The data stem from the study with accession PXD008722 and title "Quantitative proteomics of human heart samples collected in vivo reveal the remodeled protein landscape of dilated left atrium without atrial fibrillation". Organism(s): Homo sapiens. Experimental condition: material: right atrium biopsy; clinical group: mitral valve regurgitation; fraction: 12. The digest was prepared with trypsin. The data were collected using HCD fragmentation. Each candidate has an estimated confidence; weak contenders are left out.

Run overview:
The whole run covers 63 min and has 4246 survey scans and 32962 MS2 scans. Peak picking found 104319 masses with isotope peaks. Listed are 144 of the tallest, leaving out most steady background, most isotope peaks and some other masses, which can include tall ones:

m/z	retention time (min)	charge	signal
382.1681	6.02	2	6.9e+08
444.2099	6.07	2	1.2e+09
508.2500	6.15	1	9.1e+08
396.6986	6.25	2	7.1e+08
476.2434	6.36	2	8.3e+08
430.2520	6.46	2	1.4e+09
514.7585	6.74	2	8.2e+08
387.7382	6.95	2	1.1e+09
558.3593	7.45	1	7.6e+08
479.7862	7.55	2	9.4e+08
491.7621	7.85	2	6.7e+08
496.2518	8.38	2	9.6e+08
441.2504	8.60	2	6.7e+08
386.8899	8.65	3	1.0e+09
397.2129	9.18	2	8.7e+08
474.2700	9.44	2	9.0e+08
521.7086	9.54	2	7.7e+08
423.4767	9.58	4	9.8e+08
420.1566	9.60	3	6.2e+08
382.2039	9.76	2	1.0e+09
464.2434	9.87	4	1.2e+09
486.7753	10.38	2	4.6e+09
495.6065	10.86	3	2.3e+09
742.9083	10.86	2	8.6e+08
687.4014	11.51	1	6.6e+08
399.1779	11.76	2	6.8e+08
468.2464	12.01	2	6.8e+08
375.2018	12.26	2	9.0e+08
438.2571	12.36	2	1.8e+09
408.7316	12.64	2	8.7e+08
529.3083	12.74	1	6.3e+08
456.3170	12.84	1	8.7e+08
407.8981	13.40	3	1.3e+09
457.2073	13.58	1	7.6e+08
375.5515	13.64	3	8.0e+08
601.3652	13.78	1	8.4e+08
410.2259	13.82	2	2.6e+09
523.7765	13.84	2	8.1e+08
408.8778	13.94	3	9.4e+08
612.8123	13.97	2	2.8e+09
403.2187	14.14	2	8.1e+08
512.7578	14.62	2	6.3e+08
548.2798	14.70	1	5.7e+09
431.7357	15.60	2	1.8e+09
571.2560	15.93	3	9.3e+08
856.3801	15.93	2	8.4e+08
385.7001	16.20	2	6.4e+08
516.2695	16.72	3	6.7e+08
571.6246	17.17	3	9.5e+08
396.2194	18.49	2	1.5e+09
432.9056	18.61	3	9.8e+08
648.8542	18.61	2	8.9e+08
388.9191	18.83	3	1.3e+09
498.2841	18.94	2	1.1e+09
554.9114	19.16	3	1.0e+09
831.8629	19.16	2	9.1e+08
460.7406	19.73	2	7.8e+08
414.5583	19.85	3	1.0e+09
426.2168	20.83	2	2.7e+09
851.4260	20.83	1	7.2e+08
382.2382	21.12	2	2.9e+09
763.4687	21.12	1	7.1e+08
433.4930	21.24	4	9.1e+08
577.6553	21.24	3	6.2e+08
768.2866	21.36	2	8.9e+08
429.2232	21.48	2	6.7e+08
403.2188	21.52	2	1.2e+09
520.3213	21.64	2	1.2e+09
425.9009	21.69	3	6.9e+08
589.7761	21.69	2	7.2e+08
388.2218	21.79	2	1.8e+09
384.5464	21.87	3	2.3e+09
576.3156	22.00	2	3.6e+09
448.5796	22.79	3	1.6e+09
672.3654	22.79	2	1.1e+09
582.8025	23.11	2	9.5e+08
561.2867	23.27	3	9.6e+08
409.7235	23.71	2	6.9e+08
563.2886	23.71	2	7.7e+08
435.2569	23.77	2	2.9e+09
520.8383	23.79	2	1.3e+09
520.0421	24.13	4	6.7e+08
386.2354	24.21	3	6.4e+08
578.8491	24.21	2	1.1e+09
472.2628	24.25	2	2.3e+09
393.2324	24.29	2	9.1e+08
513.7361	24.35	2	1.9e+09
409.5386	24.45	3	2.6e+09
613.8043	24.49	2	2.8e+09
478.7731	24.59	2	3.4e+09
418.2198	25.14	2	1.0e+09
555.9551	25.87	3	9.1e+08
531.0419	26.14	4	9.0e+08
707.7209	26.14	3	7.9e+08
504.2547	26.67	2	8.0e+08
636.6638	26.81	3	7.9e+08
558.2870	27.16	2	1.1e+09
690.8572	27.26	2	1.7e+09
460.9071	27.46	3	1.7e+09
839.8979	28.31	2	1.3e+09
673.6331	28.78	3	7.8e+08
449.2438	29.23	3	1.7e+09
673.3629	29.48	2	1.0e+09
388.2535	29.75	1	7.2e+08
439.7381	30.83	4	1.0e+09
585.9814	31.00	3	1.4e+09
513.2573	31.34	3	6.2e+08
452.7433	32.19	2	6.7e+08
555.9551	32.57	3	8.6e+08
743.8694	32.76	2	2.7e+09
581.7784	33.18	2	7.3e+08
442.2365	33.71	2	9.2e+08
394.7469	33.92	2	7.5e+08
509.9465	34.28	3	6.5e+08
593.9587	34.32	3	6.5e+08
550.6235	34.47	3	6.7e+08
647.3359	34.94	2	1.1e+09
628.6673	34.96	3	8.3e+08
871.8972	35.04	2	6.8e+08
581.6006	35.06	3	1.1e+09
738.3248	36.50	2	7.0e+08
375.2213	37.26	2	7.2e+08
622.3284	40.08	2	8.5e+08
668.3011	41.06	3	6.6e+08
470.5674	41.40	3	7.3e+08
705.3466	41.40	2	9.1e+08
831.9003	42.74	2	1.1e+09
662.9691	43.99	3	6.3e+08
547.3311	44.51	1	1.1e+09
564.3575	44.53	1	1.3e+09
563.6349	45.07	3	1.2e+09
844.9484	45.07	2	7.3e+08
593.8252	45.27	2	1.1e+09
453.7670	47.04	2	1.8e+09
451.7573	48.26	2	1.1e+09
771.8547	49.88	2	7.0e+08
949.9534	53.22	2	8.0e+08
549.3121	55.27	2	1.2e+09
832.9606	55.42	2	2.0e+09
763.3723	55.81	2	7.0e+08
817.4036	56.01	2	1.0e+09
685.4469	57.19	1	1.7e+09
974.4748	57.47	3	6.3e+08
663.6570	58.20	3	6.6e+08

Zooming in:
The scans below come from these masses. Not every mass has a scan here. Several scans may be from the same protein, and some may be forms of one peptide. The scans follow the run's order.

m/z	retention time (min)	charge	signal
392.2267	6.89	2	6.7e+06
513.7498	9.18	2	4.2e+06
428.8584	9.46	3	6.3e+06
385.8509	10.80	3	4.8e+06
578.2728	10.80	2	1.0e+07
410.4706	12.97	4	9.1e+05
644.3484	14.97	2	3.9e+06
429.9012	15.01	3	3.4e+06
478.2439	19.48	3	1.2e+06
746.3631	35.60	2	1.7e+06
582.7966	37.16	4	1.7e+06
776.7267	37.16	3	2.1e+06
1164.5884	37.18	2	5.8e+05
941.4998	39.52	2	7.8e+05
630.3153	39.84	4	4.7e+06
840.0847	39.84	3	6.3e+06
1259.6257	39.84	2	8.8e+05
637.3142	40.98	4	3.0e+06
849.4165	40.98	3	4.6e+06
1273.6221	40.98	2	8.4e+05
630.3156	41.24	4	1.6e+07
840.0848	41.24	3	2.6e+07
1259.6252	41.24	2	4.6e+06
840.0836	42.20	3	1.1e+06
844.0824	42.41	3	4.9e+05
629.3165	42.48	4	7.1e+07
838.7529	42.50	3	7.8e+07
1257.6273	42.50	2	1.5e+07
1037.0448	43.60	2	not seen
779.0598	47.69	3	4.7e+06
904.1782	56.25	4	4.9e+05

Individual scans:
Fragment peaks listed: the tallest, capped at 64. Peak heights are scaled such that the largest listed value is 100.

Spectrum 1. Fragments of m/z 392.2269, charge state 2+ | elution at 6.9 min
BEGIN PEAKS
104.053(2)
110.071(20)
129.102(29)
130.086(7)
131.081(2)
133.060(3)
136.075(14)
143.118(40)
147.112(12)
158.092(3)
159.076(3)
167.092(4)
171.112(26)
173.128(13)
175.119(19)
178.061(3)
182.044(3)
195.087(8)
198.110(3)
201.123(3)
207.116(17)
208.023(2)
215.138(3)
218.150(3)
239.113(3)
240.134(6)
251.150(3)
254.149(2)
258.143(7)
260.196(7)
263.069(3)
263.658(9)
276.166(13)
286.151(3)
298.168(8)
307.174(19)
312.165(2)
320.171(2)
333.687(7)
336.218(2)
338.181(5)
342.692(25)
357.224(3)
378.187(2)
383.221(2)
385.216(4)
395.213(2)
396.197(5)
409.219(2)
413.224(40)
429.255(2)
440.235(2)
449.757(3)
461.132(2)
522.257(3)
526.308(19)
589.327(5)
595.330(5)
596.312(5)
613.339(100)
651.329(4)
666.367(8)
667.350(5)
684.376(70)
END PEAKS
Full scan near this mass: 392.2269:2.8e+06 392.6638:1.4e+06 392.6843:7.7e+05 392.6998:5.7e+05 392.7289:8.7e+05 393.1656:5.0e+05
Fragment matches:
mz,ion
175.119,y1
276.166,y2
413.224,y3
526.308,y4
263.658,y4++
613.339,y5
307.174,y5++
684.376,y6
342.692,y6++
171.112,b2
258.143,b3
158.092,y1-NH3
395.213,y3-H2O
396.197,y3-NH3
595.330,y5-H2O
596.312,y5-NH3
298.168,y5-H2O++
666.367,y6-H2O
667.350,y6-NH3
333.687,y6-H2O++
240.134,b3-H2O
143.118,a2
383.221,parent-H2O++
131.081,AS-CO internal
159.076,AS internal
173.128,SL-CO internal
201.123,SL internal
239.113,HT internal
251.150,LH internal
320.171,SLH-H2O internal
338.181,SLH internal
409.219,ASLH internal
110.071,imm H
Assignment: VASLHTR, high, 99%
Source protein: Rabenosyn-5 (RBSN, Q9H1K0)

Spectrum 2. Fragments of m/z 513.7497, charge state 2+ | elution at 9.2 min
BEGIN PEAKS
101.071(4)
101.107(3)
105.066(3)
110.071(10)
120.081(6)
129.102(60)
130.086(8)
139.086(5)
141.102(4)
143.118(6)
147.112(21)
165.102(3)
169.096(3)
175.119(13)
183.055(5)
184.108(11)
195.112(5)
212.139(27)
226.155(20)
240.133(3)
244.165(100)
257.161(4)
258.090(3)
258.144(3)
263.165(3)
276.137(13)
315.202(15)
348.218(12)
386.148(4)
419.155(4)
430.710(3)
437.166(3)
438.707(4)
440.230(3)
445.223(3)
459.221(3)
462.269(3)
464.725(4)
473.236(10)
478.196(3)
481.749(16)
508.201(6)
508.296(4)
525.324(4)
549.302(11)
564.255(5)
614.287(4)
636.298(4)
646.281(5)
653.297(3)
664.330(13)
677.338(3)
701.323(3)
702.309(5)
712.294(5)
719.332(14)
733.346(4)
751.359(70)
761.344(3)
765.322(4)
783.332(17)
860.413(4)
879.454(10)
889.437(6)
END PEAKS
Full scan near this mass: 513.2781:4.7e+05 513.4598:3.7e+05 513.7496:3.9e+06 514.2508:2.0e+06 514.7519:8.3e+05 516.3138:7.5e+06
Fragment matches:
mz,ion
147.112,y1
244.165,y2
315.202,y3
462.269,y4
549.302,y5
664.330,y6
751.359,y7
879.454,y8
440.230,y8++
276.137,b2
478.196,b4
712.294,b6
783.332,b7
129.102,y1-H2O
130.086,y1-NH3
226.155,y2-H2O
733.346,y7-H2O
212.139,b2-CH4SO
719.332,b7-CH4SO
765.322,b7-H2O
481.749,parent-CH4SO++
141.102,AP-CO internal
169.096,AP internal
437.166,SDSF internal
101.107,imm K
120.081,imm F
Assignment: M(ox)KSDSFAPK, high, 99%
Source protein: Thyroid hormone receptor-associated protein 3 (THRAP3, Q9Y2W1)

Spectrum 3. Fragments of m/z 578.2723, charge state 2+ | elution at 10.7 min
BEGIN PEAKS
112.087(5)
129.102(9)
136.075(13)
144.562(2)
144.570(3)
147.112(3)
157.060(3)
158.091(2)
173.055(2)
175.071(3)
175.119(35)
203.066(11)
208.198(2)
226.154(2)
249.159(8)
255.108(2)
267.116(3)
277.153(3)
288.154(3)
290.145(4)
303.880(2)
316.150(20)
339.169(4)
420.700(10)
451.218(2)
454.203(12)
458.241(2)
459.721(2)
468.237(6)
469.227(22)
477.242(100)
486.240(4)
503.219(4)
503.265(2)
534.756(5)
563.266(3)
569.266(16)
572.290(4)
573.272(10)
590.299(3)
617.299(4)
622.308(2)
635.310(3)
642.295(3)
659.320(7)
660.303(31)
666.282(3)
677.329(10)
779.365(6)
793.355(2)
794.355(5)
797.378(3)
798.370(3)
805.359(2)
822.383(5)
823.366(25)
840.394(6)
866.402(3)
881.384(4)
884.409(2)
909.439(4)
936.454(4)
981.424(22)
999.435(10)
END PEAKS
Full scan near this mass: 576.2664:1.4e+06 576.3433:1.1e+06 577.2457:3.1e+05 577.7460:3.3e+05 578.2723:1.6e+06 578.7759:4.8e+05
Fragment matches:
mz,ion
175.119,y1
290.145,y2
503.265,y4
590.299,y5
677.329,y6
339.169,y6++
840.394,y7
420.700,y7++
477.242,y8++
534.756,y9++
203.066,b2
316.150,b3
866.402,b8
981.424,b9
158.091,y1-NH3
486.240,y4-NH3
572.290,y5-H2O
573.272,y5-NH3
659.320,y6-H2O
660.303,y6-NH3
822.383,y7-H2O
823.366,y7-NH3
936.454,y8-NH3
468.237,y8-H2O++
175.071,a2
288.154,a3
569.266,parent-H2O++
249.159,LY-CO internal
277.153,LY internal
451.218,LYSS internal
112.087,imm R-NH3
136.075,imm Y
Assignment: SDLYSSGRDR, high, 99%
Source protein: RNA-binding motif protein, X chromosome (RBMX, P38159)

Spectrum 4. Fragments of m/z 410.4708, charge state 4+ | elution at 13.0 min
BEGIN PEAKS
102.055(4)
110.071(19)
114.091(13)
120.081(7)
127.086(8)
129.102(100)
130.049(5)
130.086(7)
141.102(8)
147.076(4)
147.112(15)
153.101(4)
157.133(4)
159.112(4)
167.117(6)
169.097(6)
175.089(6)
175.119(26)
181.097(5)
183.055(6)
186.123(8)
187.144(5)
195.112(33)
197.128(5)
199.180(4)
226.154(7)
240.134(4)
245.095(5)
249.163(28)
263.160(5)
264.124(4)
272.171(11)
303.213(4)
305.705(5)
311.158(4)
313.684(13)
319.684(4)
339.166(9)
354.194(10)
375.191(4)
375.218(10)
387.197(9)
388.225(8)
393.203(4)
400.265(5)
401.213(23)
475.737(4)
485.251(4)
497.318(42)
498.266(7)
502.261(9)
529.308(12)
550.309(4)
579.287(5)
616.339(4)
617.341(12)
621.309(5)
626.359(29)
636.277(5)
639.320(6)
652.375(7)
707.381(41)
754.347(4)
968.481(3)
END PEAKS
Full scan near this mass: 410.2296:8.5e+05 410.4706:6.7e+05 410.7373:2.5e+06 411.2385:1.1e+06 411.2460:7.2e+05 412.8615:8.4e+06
Fragment matches:
mz,ion
175.119,y1
401.213,y3
502.261,y4
639.320,y5
754.347,y6
968.481,y8
485.251,y12+++
186.123,b2
621.309,y5-H2O
311.158,y5-H2O++
475.737,y8-H2O++
169.097,b2-NH3
102.055,imm E
110.071,imm H
Assignment: GKPM(ox)KLTIDHTPER, high, 99%
Source protein: Protein phosphatase Mn(2+)-dependent 1K (PPM1K, Q8N3J5)

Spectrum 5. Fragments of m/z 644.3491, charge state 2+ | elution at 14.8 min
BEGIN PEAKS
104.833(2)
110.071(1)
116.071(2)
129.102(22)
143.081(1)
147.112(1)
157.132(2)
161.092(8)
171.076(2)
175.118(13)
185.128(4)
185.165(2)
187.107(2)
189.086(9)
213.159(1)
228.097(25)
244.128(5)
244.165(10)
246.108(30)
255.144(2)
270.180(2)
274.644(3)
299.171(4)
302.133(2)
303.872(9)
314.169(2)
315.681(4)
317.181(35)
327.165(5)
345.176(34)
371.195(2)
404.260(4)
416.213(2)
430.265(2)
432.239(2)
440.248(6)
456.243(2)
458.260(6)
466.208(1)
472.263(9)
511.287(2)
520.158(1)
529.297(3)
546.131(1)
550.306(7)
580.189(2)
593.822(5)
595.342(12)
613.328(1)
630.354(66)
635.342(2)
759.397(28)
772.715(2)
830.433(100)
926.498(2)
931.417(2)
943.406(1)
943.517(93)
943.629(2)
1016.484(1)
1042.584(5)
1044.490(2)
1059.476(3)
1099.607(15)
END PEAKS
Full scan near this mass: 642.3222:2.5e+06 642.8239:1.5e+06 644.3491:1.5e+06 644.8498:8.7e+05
Fragment matches:
mz,ion
175.118,y1
404.260,y3
630.354,y5
759.397,y6
830.433,y7
943.517,y8
472.263,y8++
1042.584,y9
1099.607,y10
550.306,y10++
593.822,y11++
189.086,b2
246.108,b3
345.176,b4
458.260,b5
529.297,b6
613.328,y5-NH3
371.195,y6-H2O++
926.498,y8-NH3
171.076,b2-H2O
228.097,b3-H2O
327.165,b4-H2O
440.248,b5-H2O
511.287,b6-H2O
161.092,a2
317.181,a4
430.265,a5
635.342,parent-H2O++
157.132,IA-CO internal
185.128,IA internal
185.165,VI-CO internal
213.159,VI internal
244.128,SGV internal
270.180,GVI internal
314.169,IAE internal
456.243,PETK internal
Assignment: TSGVIAEPETKR, high, 99%
Source protein: Protein phosphatase Mn(2+)-dependent 1K (PPM1K, Q8N3J5)

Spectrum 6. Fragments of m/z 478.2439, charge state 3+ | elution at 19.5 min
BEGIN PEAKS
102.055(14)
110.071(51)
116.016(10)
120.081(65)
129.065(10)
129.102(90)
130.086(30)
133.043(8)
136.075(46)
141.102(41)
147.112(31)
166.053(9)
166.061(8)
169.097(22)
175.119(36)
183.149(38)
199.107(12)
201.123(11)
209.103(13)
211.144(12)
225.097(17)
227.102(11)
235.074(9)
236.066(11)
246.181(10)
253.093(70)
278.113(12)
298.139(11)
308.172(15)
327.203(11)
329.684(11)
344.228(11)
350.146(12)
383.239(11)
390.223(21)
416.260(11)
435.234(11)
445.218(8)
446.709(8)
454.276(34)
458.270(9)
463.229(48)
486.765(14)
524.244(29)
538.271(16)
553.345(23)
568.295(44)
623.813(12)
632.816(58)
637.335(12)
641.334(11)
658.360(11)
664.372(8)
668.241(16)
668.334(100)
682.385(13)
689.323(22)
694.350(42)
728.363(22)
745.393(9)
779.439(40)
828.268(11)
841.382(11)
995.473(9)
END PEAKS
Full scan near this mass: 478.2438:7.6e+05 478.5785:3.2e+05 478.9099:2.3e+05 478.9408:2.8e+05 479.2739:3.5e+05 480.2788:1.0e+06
Fragment matches:
mz,ion
175.119,y1
658.360,y5
329.684,y5++
745.393,y6
486.765,y8++
568.295,y9++
632.816,y10++
668.334,y11++
169.097,b2
298.139,b3
641.334,y5-NH3
728.363,y6-NH3
623.813,y10-H2O++
141.102,a2
102.055,imm E
136.075,imm Y
Assignment: PAEYNISPETRR, high, 99%
Source protein: NADH dehydrogenase [ubiquinone] 1 beta subcomplex subunit 4 (NDUFB4, O95168)

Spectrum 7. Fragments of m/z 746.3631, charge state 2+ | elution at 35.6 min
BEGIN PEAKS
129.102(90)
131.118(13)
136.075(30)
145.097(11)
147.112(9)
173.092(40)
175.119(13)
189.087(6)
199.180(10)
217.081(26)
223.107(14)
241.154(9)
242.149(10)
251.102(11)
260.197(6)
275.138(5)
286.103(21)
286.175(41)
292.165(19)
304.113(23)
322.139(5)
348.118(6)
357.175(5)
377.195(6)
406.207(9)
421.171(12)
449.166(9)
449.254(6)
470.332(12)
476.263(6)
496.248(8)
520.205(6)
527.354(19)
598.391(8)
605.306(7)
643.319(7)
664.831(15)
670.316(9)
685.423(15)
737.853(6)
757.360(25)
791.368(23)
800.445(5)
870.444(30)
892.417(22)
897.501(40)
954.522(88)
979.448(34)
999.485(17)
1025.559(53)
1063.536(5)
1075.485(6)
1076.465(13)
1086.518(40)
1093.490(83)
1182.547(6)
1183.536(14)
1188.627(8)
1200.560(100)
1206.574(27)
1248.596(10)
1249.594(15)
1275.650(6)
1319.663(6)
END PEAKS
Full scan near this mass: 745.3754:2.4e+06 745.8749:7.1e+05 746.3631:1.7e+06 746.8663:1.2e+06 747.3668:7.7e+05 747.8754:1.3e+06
Fragment matches:
mz,ion
175.119,y1
496.248,y4
643.319,y5
757.360,y6
870.444,y7
999.485,y8
1086.518,y9
1200.560,y10
664.831,y11++
292.165,b2
406.207,b3
1182.547,y10-H2O
1183.536,y10-NH3
275.138,b2-NH3
979.448,b8-NH3
737.853,parent-NH3++
322.139,SFS internal
357.175,EIN internal
136.075,imm Y
Assignment: YKNSEINFSFSR, high, 99%
Source protein: Protein phosphatase Mn(2+)-dependent 1K (PPM1K, Q8N3J5)
Another precursor seems to contribute: TDSYAGPDSAGPLLK, 2+, precursor 746.37. Ions: y1 147.112, b2 217.081, y2 260.197, b3 304.113, y4 470.332, y5 527.354, y6 598.391, y7 685.423, y8 800.445, y9 897.501, y10 954.522, y11 1025.559, y12 1188.627, y13 1275.650

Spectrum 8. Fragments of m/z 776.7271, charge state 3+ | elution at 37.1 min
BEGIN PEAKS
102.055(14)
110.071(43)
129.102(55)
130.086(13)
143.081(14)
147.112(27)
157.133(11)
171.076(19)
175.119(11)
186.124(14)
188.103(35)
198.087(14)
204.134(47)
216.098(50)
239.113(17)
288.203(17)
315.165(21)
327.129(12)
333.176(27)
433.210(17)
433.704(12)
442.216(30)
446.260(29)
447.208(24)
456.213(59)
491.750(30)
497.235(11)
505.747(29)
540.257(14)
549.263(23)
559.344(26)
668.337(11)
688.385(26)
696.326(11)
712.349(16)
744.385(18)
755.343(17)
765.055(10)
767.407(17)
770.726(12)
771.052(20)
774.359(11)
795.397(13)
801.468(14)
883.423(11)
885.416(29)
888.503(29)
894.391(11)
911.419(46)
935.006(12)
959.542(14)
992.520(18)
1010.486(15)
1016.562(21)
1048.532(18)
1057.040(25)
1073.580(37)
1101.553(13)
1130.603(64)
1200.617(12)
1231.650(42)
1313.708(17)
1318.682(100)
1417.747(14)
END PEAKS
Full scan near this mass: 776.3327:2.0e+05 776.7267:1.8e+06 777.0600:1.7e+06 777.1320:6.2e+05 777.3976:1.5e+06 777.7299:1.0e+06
Fragment matches:
mz,ion
147.112,y1
204.134,y2
333.176,y3
446.260,y4
559.344,y5
688.385,y6
801.468,y7
888.503,y8
959.542,y9
1016.562,y10
1073.580,y11
1130.603,y12
1231.650,y13
1318.682,y14
1417.747,y15
935.006,y19++
992.520,y20++
1057.040,y21++
216.098,b2
774.359,b7
911.419,b8
456.213,b8++
1010.486,b9
505.747,b9++
549.263,b10++
885.416,b18++
129.102,y1-H2O
130.086,y1-NH3
186.124,y2-H2O
315.165,y3-H2O
1048.532,y21-NH3++
198.087,b2-H2O
327.129,b3-H2O
894.391,b8-NH3
447.208,b8-H2O++
497.235,b9-NH3++
540.257,b10-H2O++
755.343,b16-H2O++
188.103,a2
883.423,a8
770.726,parent-H2O+++
771.052,parent-NH3+++
102.055,imm E
110.071,imm H
Assignment: NTEDKVSHVSTGGGASLELLEGK, high, 99%
Source protein: Phosphoglycerate kinase 1 (PGK1, P00558) (or a close relative)

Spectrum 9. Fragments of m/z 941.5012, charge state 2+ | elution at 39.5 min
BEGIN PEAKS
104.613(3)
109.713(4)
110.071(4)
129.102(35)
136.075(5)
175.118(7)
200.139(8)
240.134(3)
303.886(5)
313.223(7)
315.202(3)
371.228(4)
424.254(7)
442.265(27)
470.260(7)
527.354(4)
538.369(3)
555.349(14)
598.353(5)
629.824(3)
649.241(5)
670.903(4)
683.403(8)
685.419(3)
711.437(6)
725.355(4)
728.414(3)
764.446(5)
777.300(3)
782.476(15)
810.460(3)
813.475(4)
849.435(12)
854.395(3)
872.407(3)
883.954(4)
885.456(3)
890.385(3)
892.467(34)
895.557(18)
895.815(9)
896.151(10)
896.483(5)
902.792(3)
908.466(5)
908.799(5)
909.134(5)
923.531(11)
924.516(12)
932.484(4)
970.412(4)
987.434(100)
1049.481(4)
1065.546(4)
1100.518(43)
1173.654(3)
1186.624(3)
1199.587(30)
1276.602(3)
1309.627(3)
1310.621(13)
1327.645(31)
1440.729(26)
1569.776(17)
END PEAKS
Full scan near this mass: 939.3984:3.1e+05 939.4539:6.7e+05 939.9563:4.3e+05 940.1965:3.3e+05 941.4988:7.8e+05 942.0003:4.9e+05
Fragment matches:
mz,ion
649.241,y5
777.300,y6
890.385,y7
987.434,y8
1100.518,y9
1199.587,y10
1327.645,y11
1440.729,y12
1569.776,y13
849.435,y14++
313.223,b3
442.265,b4
555.349,b5
683.403,b6
782.476,b7
895.557,b8
810.460,b14++
970.412,y8-NH3
1309.627,y11-H2O
1310.621,y11-NH3
424.254,b4-H2O
527.354,a5
932.484,parent-H2O++
200.139,AK internal
371.228,KEI internal
470.260,EIQV internal
725.355,PLQRDD internal
Assignment: IAKEIQVIPLQRDDED, high, 99%
Source protein: Inositol monophosphatase 1 (IMPA1, P29218)

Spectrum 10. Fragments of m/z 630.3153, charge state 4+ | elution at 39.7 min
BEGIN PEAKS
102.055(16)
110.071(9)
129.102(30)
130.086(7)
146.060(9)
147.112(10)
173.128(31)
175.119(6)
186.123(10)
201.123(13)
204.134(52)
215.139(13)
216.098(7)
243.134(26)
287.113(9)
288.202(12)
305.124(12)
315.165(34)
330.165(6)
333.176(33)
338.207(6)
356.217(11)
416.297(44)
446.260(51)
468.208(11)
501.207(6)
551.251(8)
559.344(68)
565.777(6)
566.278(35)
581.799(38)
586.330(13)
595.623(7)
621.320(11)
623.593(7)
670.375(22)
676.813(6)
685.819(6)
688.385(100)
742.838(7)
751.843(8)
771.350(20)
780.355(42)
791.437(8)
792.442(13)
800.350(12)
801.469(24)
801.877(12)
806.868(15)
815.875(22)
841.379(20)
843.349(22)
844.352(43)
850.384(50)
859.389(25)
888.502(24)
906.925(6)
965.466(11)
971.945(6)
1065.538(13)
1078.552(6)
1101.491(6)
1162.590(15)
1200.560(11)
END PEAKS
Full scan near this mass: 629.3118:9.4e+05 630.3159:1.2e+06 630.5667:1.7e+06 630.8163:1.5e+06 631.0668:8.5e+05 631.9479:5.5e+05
Compared with scan 8, this peptide measures about 190.07 Da heavier. Shared peaks include that scan's y1, y2, y3, y4, y5, y6, y7 and y8. Moved by the same mass, divided by the ion's charge: that scan's b8 to 1101.491 (b9 here), b8++ to 551.251 (b9++ here), b9 to 1200.560 (b10 here).
Fragment matches:
mz,ion
147.112,y1
204.134,y2
333.176,y3
446.260,y4
559.344,y5
688.385,y6
801.469,y7
888.502,y8
305.124,b2
1101.491,b9
551.251,b9++
1200.560,b10
751.843,b14++
780.355,b15++
815.875,b16++
859.389,b17++
129.102,y1-H2O
130.086,y1-NH3
186.123,y2-H2O
315.165,y3-H2O
670.375,y6-H2O
287.113,b2-H2O
685.819,b12-H2O++
742.838,b14-H2O++
771.350,b15-H2O++
806.868,b16-H2O++
850.384,b17-H2O++
906.925,b18-H2O++
971.945,b19-NH3++
173.128,SL-CO internal
201.123,SL internal
215.139,LE-CO internal
216.098,NT internal
243.134,LE internal
330.165,SLE internal
338.207,LEL-H2O internal
356.217,LEL internal
102.055,imm E
110.071,imm H
Assignment: W(kyn)NTEDKVSHVSTGGGASLELLEGK, fairly high, 85%
Source protein: Phosphoglycerate kinase 1 (PGK1, P00558) (or a close relative)

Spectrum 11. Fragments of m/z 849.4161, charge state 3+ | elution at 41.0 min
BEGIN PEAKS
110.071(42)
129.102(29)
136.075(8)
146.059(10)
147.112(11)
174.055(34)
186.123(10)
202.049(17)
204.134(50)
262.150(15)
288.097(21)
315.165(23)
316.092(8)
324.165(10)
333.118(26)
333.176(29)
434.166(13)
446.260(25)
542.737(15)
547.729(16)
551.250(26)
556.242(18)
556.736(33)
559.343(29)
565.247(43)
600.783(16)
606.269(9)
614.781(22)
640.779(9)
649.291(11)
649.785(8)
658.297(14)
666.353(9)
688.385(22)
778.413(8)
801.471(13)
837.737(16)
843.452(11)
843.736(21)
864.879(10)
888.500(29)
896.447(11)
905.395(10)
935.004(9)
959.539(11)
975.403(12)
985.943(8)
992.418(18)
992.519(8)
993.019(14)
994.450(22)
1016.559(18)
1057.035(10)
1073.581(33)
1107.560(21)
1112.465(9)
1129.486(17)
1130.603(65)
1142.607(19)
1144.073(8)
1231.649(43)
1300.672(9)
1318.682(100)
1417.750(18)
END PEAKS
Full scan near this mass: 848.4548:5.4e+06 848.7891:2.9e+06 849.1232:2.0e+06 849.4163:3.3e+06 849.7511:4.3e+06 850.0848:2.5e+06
Against scan 10, this peptide measures about 27.99 Da heavier. The peaks in common include scan 10's y1, y2, y3, y4, y5, y6, y7 and y8. Shifted by that mass, divided by the ion's charge: that scan's b2 to 333.118, b9 to 1129.486, b9++ to 565.247.
Fragment matches:
mz,ion
147.112,y1
204.134,y2
333.176,y3
446.260,y4
559.343,y5
688.385,y6
801.471,y7
888.500,y8
959.539,y9
1016.559,y10
1073.581,y11
1130.603,y12
1231.649,y13
1318.682,y14
1417.750,y15
935.004,y19++
992.519,y20++
1057.035,y21++
1107.560,y22++
333.118,b2
434.166,b3
905.395,b7
1129.486,b9
565.247,b9++
614.781,b10++
658.297,b11++
994.450,b19++
129.102,y1-H2O
186.123,y2-H2O
315.165,y3-H2O
1300.672,y14-H2O
316.092,b2-NH3
975.403,b8-NH3
1112.465,b9-NH3
556.242,b9-H2O++
556.736,b9-NH3++
606.269,b10-NH3++
649.291,b11-H2O++
649.785,b11-NH3++
864.879,b17-NH3++
985.943,b19-NH3++
843.736,parent-NH3+++
324.165,VSH internal
110.071,imm H
993.019,y20++ 13C
Assignment: W(diox)NTEDKVSHVSTGGGASLELLEGK, fairly high, 90%
Source protein: Phosphoglycerate kinase 1 (PGK1, P00558) (or a close relative)

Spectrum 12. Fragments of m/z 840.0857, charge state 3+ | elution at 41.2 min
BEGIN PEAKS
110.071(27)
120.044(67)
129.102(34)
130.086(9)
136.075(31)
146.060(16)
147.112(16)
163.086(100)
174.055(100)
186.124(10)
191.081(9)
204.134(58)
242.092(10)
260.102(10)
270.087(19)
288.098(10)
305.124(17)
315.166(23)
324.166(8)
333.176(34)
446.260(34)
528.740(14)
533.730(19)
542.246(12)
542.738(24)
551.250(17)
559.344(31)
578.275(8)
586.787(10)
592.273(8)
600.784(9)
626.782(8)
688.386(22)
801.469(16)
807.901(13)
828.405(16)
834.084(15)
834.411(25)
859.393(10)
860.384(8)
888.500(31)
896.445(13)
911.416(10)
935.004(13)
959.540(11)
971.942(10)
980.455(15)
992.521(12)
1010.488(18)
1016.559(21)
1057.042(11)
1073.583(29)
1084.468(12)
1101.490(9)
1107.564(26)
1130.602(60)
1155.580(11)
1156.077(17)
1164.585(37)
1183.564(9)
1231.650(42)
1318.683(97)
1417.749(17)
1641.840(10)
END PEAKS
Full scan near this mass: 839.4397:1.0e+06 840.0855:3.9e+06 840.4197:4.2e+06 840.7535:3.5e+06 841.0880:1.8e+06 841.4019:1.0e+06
The same neutral mass as scan 10, at another charge. Shared peaks include that scan's y1, y2, y3, y4, y5, y6, y7 and y8.
Fragment matches:
mz,ion
147.112,y1
204.134,y2
333.176,y3
446.260,y4
559.344,y5
688.386,y6
801.469,y7
888.500,y8
959.540,y9
1016.559,y10
1073.583,y11
1130.602,y12
1231.650,y13
1318.683,y14
1417.749,y15
1641.840,y17
935.004,y19++
992.521,y20++
1057.042,y21++
1107.564,y22++
1164.585,y23++
305.124,b2
1101.490,b9
551.250,b9++
600.784,b10++
859.393,b17++
980.455,b19++
129.102,y1-H2O
130.086,y1-NH3
186.124,y2-H2O
315.166,y3-H2O
1155.580,y23-H2O++
1156.077,y23-NH3++
288.098,b2-NH3
860.384,b7-NH3
1084.468,b9-NH3
542.246,b9-H2O++
542.738,b9-NH3++
592.273,b10-NH3++
971.942,b19-NH3++
163.086,a1
834.084,parent-H2O+++
834.411,parent-NH3+++
324.166,VSH internal
110.071,imm H
Assignment: W(kyn)NTEDKVSHVSTGGGASLELLEGK, fairly high, 90%
Source protein: Phosphoglycerate kinase 1 (PGK1, P00558) (or a close relative)

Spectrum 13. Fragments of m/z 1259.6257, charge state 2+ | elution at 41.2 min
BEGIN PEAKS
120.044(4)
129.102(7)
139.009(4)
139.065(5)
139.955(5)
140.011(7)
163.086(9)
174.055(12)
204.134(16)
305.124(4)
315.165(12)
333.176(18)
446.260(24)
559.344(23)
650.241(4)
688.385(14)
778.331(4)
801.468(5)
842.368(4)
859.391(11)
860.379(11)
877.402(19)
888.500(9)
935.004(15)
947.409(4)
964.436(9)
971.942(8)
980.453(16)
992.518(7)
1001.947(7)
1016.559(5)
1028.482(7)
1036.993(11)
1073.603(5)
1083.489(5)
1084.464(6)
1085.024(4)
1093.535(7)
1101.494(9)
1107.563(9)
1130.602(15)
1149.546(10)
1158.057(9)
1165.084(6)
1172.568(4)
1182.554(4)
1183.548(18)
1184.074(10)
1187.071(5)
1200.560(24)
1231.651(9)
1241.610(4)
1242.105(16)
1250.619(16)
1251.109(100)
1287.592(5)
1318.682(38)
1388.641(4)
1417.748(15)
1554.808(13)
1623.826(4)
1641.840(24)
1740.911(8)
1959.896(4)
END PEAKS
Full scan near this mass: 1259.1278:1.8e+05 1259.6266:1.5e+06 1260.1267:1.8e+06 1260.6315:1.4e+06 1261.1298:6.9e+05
The same neutral mass as scan 12, at another charge and at about the same time. Shared peaks include that scan's y12, y13, y14, y15, y17, y19++, y20++ and y22++.
Fragment matches:
mz,ion
204.134,y2
333.176,y3
446.260,y4
559.344,y5
688.385,y6
801.468,y7
888.500,y8
1016.559,y10
1130.602,y12
1231.651,y13
1318.682,y14
1417.748,y15
1554.808,y16
1641.840,y17
1740.911,y18
935.004,y19++
992.518,y20++
1107.563,y22++
305.124,b2
650.241,b5
778.331,b6
877.402,b7
964.436,b8
1101.494,b9
1200.560,b10
1287.592,b11
1388.641,b12
859.391,b17++
1959.896,b19
980.453,b19++
1036.993,b20++
1093.535,b21++
1158.057,b22++
129.102,y1-H2O
315.165,y3-H2O
1623.826,y17-H2O
860.379,b7-NH3
947.409,b8-NH3
1083.489,b9-H2O
1084.464,b9-NH3
1182.554,b10-H2O
971.942,b19-NH3++
1028.482,b20-NH3++
1085.024,b21-NH3++
1149.546,b22-NH3++
163.086,a1
1172.568,a10
1250.619,parent-H2O++
1251.109,parent-NH3++
Assignment: W(kyn)NTEDKVSHVSTGGGASLELLEGK, fairly high, 90%
Source protein: Phosphoglycerate kinase 1 (PGK1, P00558) (or a close relative)

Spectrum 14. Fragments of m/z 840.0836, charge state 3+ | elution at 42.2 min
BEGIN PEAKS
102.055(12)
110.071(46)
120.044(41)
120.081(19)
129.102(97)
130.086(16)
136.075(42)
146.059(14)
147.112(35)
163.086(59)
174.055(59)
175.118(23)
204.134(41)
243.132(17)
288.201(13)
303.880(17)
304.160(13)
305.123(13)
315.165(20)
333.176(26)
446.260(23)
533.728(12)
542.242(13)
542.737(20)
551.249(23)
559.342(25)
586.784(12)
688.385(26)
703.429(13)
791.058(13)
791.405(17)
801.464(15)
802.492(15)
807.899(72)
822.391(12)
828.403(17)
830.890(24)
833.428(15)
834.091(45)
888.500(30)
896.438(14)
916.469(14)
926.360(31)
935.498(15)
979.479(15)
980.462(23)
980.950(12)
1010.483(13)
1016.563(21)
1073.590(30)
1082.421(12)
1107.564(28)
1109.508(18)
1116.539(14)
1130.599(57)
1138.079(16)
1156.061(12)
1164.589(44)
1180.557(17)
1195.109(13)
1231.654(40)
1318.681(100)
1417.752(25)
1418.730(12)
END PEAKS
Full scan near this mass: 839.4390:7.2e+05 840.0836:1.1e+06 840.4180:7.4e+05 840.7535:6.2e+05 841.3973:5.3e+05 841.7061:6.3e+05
Same neutral mass as scan 10, at another charge, but 2 min later. The peaks in common include that scan's y1, y2, y3, y4, y5, y6, y7 and y8.
Fragment matches:
mz,ion
147.112,y1
204.134,y2
333.176,y3
446.260,y4
559.342,y5
688.385,y6
801.464,y7
888.500,y8
1016.563,y10
1073.590,y11
1130.599,y12
1231.654,y13
1318.681,y14
1417.752,y15
1107.564,y22++
1164.589,y23++
305.123,b2
551.249,b9++
980.462,b19++
129.102,y1-H2O
130.086,y1-NH3
315.165,y3-H2O
1156.061,y23-NH3++
542.242,b9-H2O++
542.737,b9-NH3++
163.086,a1
834.091,parent-H2O+++
243.132,LE internal
102.055,imm E
110.071,imm H
Assignment: W(kyn)NTEDKVSHVSTGGGASLELLEGK, fairly high, 90%
Source protein: Phosphoglycerate kinase 1 (PGK1, P00558) (or a close relative)

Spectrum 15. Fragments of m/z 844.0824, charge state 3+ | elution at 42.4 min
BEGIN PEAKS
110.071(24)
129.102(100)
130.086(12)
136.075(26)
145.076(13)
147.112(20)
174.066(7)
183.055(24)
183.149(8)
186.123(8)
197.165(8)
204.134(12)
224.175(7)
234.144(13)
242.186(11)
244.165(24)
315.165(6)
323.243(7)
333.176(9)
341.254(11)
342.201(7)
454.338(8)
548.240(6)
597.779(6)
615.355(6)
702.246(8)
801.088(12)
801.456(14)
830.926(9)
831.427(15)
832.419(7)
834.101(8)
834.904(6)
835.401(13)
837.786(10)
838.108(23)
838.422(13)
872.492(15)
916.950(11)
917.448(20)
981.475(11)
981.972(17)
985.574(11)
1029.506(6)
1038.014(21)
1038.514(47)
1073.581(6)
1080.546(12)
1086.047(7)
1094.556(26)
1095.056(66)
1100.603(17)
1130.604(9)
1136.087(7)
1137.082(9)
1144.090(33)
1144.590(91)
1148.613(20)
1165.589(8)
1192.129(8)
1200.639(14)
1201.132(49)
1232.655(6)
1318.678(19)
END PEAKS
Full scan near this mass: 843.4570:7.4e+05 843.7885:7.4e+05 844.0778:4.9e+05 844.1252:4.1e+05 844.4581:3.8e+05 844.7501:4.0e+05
Fragment matches:
mz,ion
147.112,y1
204.134,y2
333.176,y3
1073.581,y11
1130.604,y12
1318.678,y14
129.102,y1-H2O
130.086,y1-NH3
186.123,y2-H2O
315.165,y3-H2O
548.240,b9-H2O++
597.779,b10-H2O++
110.071,imm H
Assignment: W(ox)NTEDKVSHVSTGGGASLELLEGK, very low, 30%
Source protein: Phosphoglycerate kinase 1 (PGK1, P00558) (or a close relative), if the peptide is right

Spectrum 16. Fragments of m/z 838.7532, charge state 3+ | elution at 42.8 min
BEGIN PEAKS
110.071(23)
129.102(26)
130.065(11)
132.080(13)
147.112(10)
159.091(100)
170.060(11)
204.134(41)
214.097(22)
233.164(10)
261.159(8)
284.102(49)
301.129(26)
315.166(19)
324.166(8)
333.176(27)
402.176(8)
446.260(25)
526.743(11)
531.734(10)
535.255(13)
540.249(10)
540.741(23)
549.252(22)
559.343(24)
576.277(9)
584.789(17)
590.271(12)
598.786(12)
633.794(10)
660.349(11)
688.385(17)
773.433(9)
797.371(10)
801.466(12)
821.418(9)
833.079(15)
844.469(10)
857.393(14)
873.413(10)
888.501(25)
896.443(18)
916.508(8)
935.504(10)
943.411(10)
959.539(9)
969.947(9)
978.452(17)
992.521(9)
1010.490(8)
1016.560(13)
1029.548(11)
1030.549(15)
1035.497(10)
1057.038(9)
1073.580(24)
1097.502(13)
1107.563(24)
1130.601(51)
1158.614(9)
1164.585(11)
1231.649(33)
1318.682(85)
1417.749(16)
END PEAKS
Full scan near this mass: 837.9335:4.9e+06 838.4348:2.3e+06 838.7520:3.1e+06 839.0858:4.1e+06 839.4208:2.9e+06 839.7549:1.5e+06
Against scan 14, the neutral mass is about 3.99 Da lighter. The peaks in common include scan 14's y10, y11, y12, y13, y14, y15, y22++ and y23++. Shifted by that mass, divided by the ion's charge: scan 14's b2 to 301.129, b9++ to 549.252, b19++ to 978.452.
Fragment matches:
mz,ion
147.112,y1
204.134,y2
333.176,y3
446.260,y4
559.343,y5
688.385,y6
801.466,y7
888.501,y8
959.539,y9
1016.560,y10
1073.580,y11
1130.601,y12
1231.649,y13
1318.682,y14
1417.749,y15
821.418,y17++
992.521,y20++
1057.038,y21++
1107.563,y22++
1164.585,y23++
301.129,b2
402.176,b3
873.413,b7
1097.502,b9
549.252,b9++
598.786,b10++
857.393,b17++
978.452,b19++
129.102,y1-H2O
315.166,y3-H2O
284.102,b2-NH3
943.411,b8-NH3
540.249,b9-H2O++
540.741,b9-NH3++
590.271,b10-NH3++
633.794,b11-NH3++
969.947,b19-NH3++
833.079,parent-NH3+++
324.166,VSH internal
110.071,imm H
159.091,imm W
Assignment: WNTEDKVSHVSTGGGASLELLEGK, high, 99%
Source protein: Phosphoglycerate kinase 1 (PGK1, P00558) (or a close relative)

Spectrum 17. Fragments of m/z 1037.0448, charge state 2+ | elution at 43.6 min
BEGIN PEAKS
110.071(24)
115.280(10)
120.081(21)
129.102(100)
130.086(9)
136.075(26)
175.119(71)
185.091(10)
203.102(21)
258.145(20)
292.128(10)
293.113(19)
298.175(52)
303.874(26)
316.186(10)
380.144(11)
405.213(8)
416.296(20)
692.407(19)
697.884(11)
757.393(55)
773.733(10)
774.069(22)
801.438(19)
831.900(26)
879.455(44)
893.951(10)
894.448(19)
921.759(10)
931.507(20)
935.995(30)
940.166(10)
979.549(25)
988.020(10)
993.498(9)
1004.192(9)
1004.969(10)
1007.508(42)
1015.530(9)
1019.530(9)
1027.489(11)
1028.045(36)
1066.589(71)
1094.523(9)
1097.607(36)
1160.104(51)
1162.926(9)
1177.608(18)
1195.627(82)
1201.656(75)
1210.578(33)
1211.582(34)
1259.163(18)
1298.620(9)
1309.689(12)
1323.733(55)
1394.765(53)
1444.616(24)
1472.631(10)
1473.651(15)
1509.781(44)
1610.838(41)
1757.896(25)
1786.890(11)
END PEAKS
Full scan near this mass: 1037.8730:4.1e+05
Fragment matches:
mz,ion
175.119,y1
416.296,y3
692.407,y5
979.549,y8
1066.589,y9
1195.627,y10
1323.733,y11
1394.765,y12
697.884,y12++
1509.781,y13
1610.838,y14
1757.896,y15
879.455,y15++
935.995,y16++
203.102,b2
316.186,b3
1007.508,b9
1094.523,b10
1177.608,y10-H2O
185.091,b2-H2O
298.175,b3-H2O
1028.045,parent-H2O++
258.145,KE internal
120.081,imm F
Assignment: TTIFTDAKESSTVFELKR, high, 99%
Source protein: Elongin-B (ELOB, Q15370)

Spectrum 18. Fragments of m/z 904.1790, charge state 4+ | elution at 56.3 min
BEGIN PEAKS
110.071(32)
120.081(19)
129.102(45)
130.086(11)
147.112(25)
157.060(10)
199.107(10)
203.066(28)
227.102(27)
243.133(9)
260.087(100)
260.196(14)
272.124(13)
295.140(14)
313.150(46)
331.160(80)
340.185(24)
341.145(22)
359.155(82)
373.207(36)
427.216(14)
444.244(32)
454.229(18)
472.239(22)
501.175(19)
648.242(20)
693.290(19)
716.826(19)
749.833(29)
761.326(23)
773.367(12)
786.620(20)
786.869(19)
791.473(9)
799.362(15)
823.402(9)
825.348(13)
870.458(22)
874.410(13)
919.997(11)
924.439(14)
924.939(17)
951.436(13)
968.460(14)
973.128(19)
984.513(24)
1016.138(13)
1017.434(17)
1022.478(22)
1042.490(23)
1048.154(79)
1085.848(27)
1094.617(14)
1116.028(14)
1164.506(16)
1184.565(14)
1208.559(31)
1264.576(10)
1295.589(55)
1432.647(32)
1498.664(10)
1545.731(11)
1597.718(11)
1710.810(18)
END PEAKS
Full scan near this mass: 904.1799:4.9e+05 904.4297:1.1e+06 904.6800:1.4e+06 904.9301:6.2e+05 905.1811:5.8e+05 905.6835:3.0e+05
Fragment matches:
mz,ion
147.112,y1
260.196,y2
951.436,y8
1022.478,y9
1208.559,y10
1295.589,y11
1432.647,y12
716.826,y12++
1545.731,y13
773.367,y13++
1116.028,y20++
1184.565,y21++
1264.576,y22++
1048.154,y27+++
1085.848,y28+++
203.066,b2
260.087,b3
359.155,b4
472.239,b5
129.102,y1-H2O
130.086,y1-NH3
341.145,b4-H2O
454.229,b5-H2O
331.160,a4
444.244,a5
199.107,PE-CO internal
227.102,PE internal
243.133,EL internal
272.124,N(deam)GV internal
340.185,LPE internal
110.071,imm H
120.081,imm F
Assignment: SN(deam)GVLPELFQC(cam)HGTADELVLHSWAEETNSMLK, fairly high, 85%
Source protein: Lysophospholipase-like protein 1 (LYPLAL1, Q5VWZ2)

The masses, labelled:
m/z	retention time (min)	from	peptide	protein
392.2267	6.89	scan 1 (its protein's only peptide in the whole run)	VASLHTR	RBSN (rests on one peptide)
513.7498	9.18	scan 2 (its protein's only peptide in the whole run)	M(ox)KSDSFAPK	THRAP3 (rests on one peptide)
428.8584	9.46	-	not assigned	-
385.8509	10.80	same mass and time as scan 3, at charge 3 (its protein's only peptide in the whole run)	SDLYSSGRDR	RBMX (rests on one peptide)
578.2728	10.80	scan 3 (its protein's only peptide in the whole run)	SDLYSSGRDR	RBMX (rests on one peptide)
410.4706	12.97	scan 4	GKPM(ox)KLTIDHTPER	PPM1K
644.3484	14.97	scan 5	TSGVIAEPETKR	PPM1K
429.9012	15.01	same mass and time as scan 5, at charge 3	TSGVIAEPETKR	PPM1K
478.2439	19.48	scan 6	PAEYNISPETRR	NDUFB4
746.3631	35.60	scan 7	YKNSEINFSFSR	PPM1K
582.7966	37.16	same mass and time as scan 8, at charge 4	NTEDKVSHVSTGGGASLELLEGK	PGK1 (or a close relative)
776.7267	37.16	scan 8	NTEDKVSHVSTGGGASLELLEGK	PGK1 (or a close relative)
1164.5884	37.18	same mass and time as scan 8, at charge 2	NTEDKVSHVSTGGGASLELLEGK	PGK1 (or a close relative)
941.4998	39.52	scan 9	IAKEIQVIPLQRDDED	IMPA1
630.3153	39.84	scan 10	W(kyn)NTEDKVSHVSTGGGASLELLEGK	PGK1 (or a close relative)
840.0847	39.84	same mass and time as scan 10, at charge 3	W(kyn)NTEDKVSHVSTGGGASLELLEGK	PGK1 (or a close relative)
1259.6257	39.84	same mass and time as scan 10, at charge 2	W(kyn)NTEDKVSHVSTGGGASLELLEGK	PGK1 (or a close relative)
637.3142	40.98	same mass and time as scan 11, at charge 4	W(diox)NTEDKVSHVSTGGGASLELLEGK	PGK1 (or a close relative)
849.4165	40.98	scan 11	W(diox)NTEDKVSHVSTGGGASLELLEGK	PGK1 (or a close relative)
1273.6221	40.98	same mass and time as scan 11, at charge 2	W(diox)NTEDKVSHVSTGGGASLELLEGK	PGK1 (or a close relative)
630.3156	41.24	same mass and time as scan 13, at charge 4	W(kyn)NTEDKVSHVSTGGGASLELLEGK	PGK1 (or a close relative)
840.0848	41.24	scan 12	W(kyn)NTEDKVSHVSTGGGASLELLEGK	PGK1 (or a close relative)
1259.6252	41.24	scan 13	W(kyn)NTEDKVSHVSTGGGASLELLEGK	PGK1 (or a close relative)
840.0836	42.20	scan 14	W(kyn)NTEDKVSHVSTGGGASLELLEGK	PGK1 (or a close relative)
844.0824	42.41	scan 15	W(ox)NTEDKVSHVSTGGGASLELLEGK (only a guess)	PGK1 (or a close relative), if the peptide is right
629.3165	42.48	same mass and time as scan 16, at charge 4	WNTEDKVSHVSTGGGASLELLEGK	PGK1 (or a close relative)
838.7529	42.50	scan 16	WNTEDKVSHVSTGGGASLELLEGK	PGK1 (or a close relative)
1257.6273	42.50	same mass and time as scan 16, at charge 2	WNTEDKVSHVSTGGGASLELLEGK	PGK1 (or a close relative)
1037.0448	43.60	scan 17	TTIFTDAKESSTVFELKR	ELOB
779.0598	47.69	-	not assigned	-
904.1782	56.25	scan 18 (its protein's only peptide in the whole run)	SN(deam)GVLPELFQC(cam)HGTADELVLHSWAEETNSMLK	LYPLAL1 (rests on one peptide)

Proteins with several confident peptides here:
- Scans 4, 5 and 7: 3 peptides of Protein phosphatase Mn(2+)-dependent 1K (PPM1K, Q8N3J5). These scans cover residues 217-230, 271-282 and 352-363 of its 372 residues.
- Scans 8, 10, 11, 12, 13, 14 and 16: 2 peptides of Phosphoglycerate kinase 1 (PGK1, P00558). These scans cover residues 383-406 of its 417 residues. Each could also come from a close relative. Scan 15 may belong here too.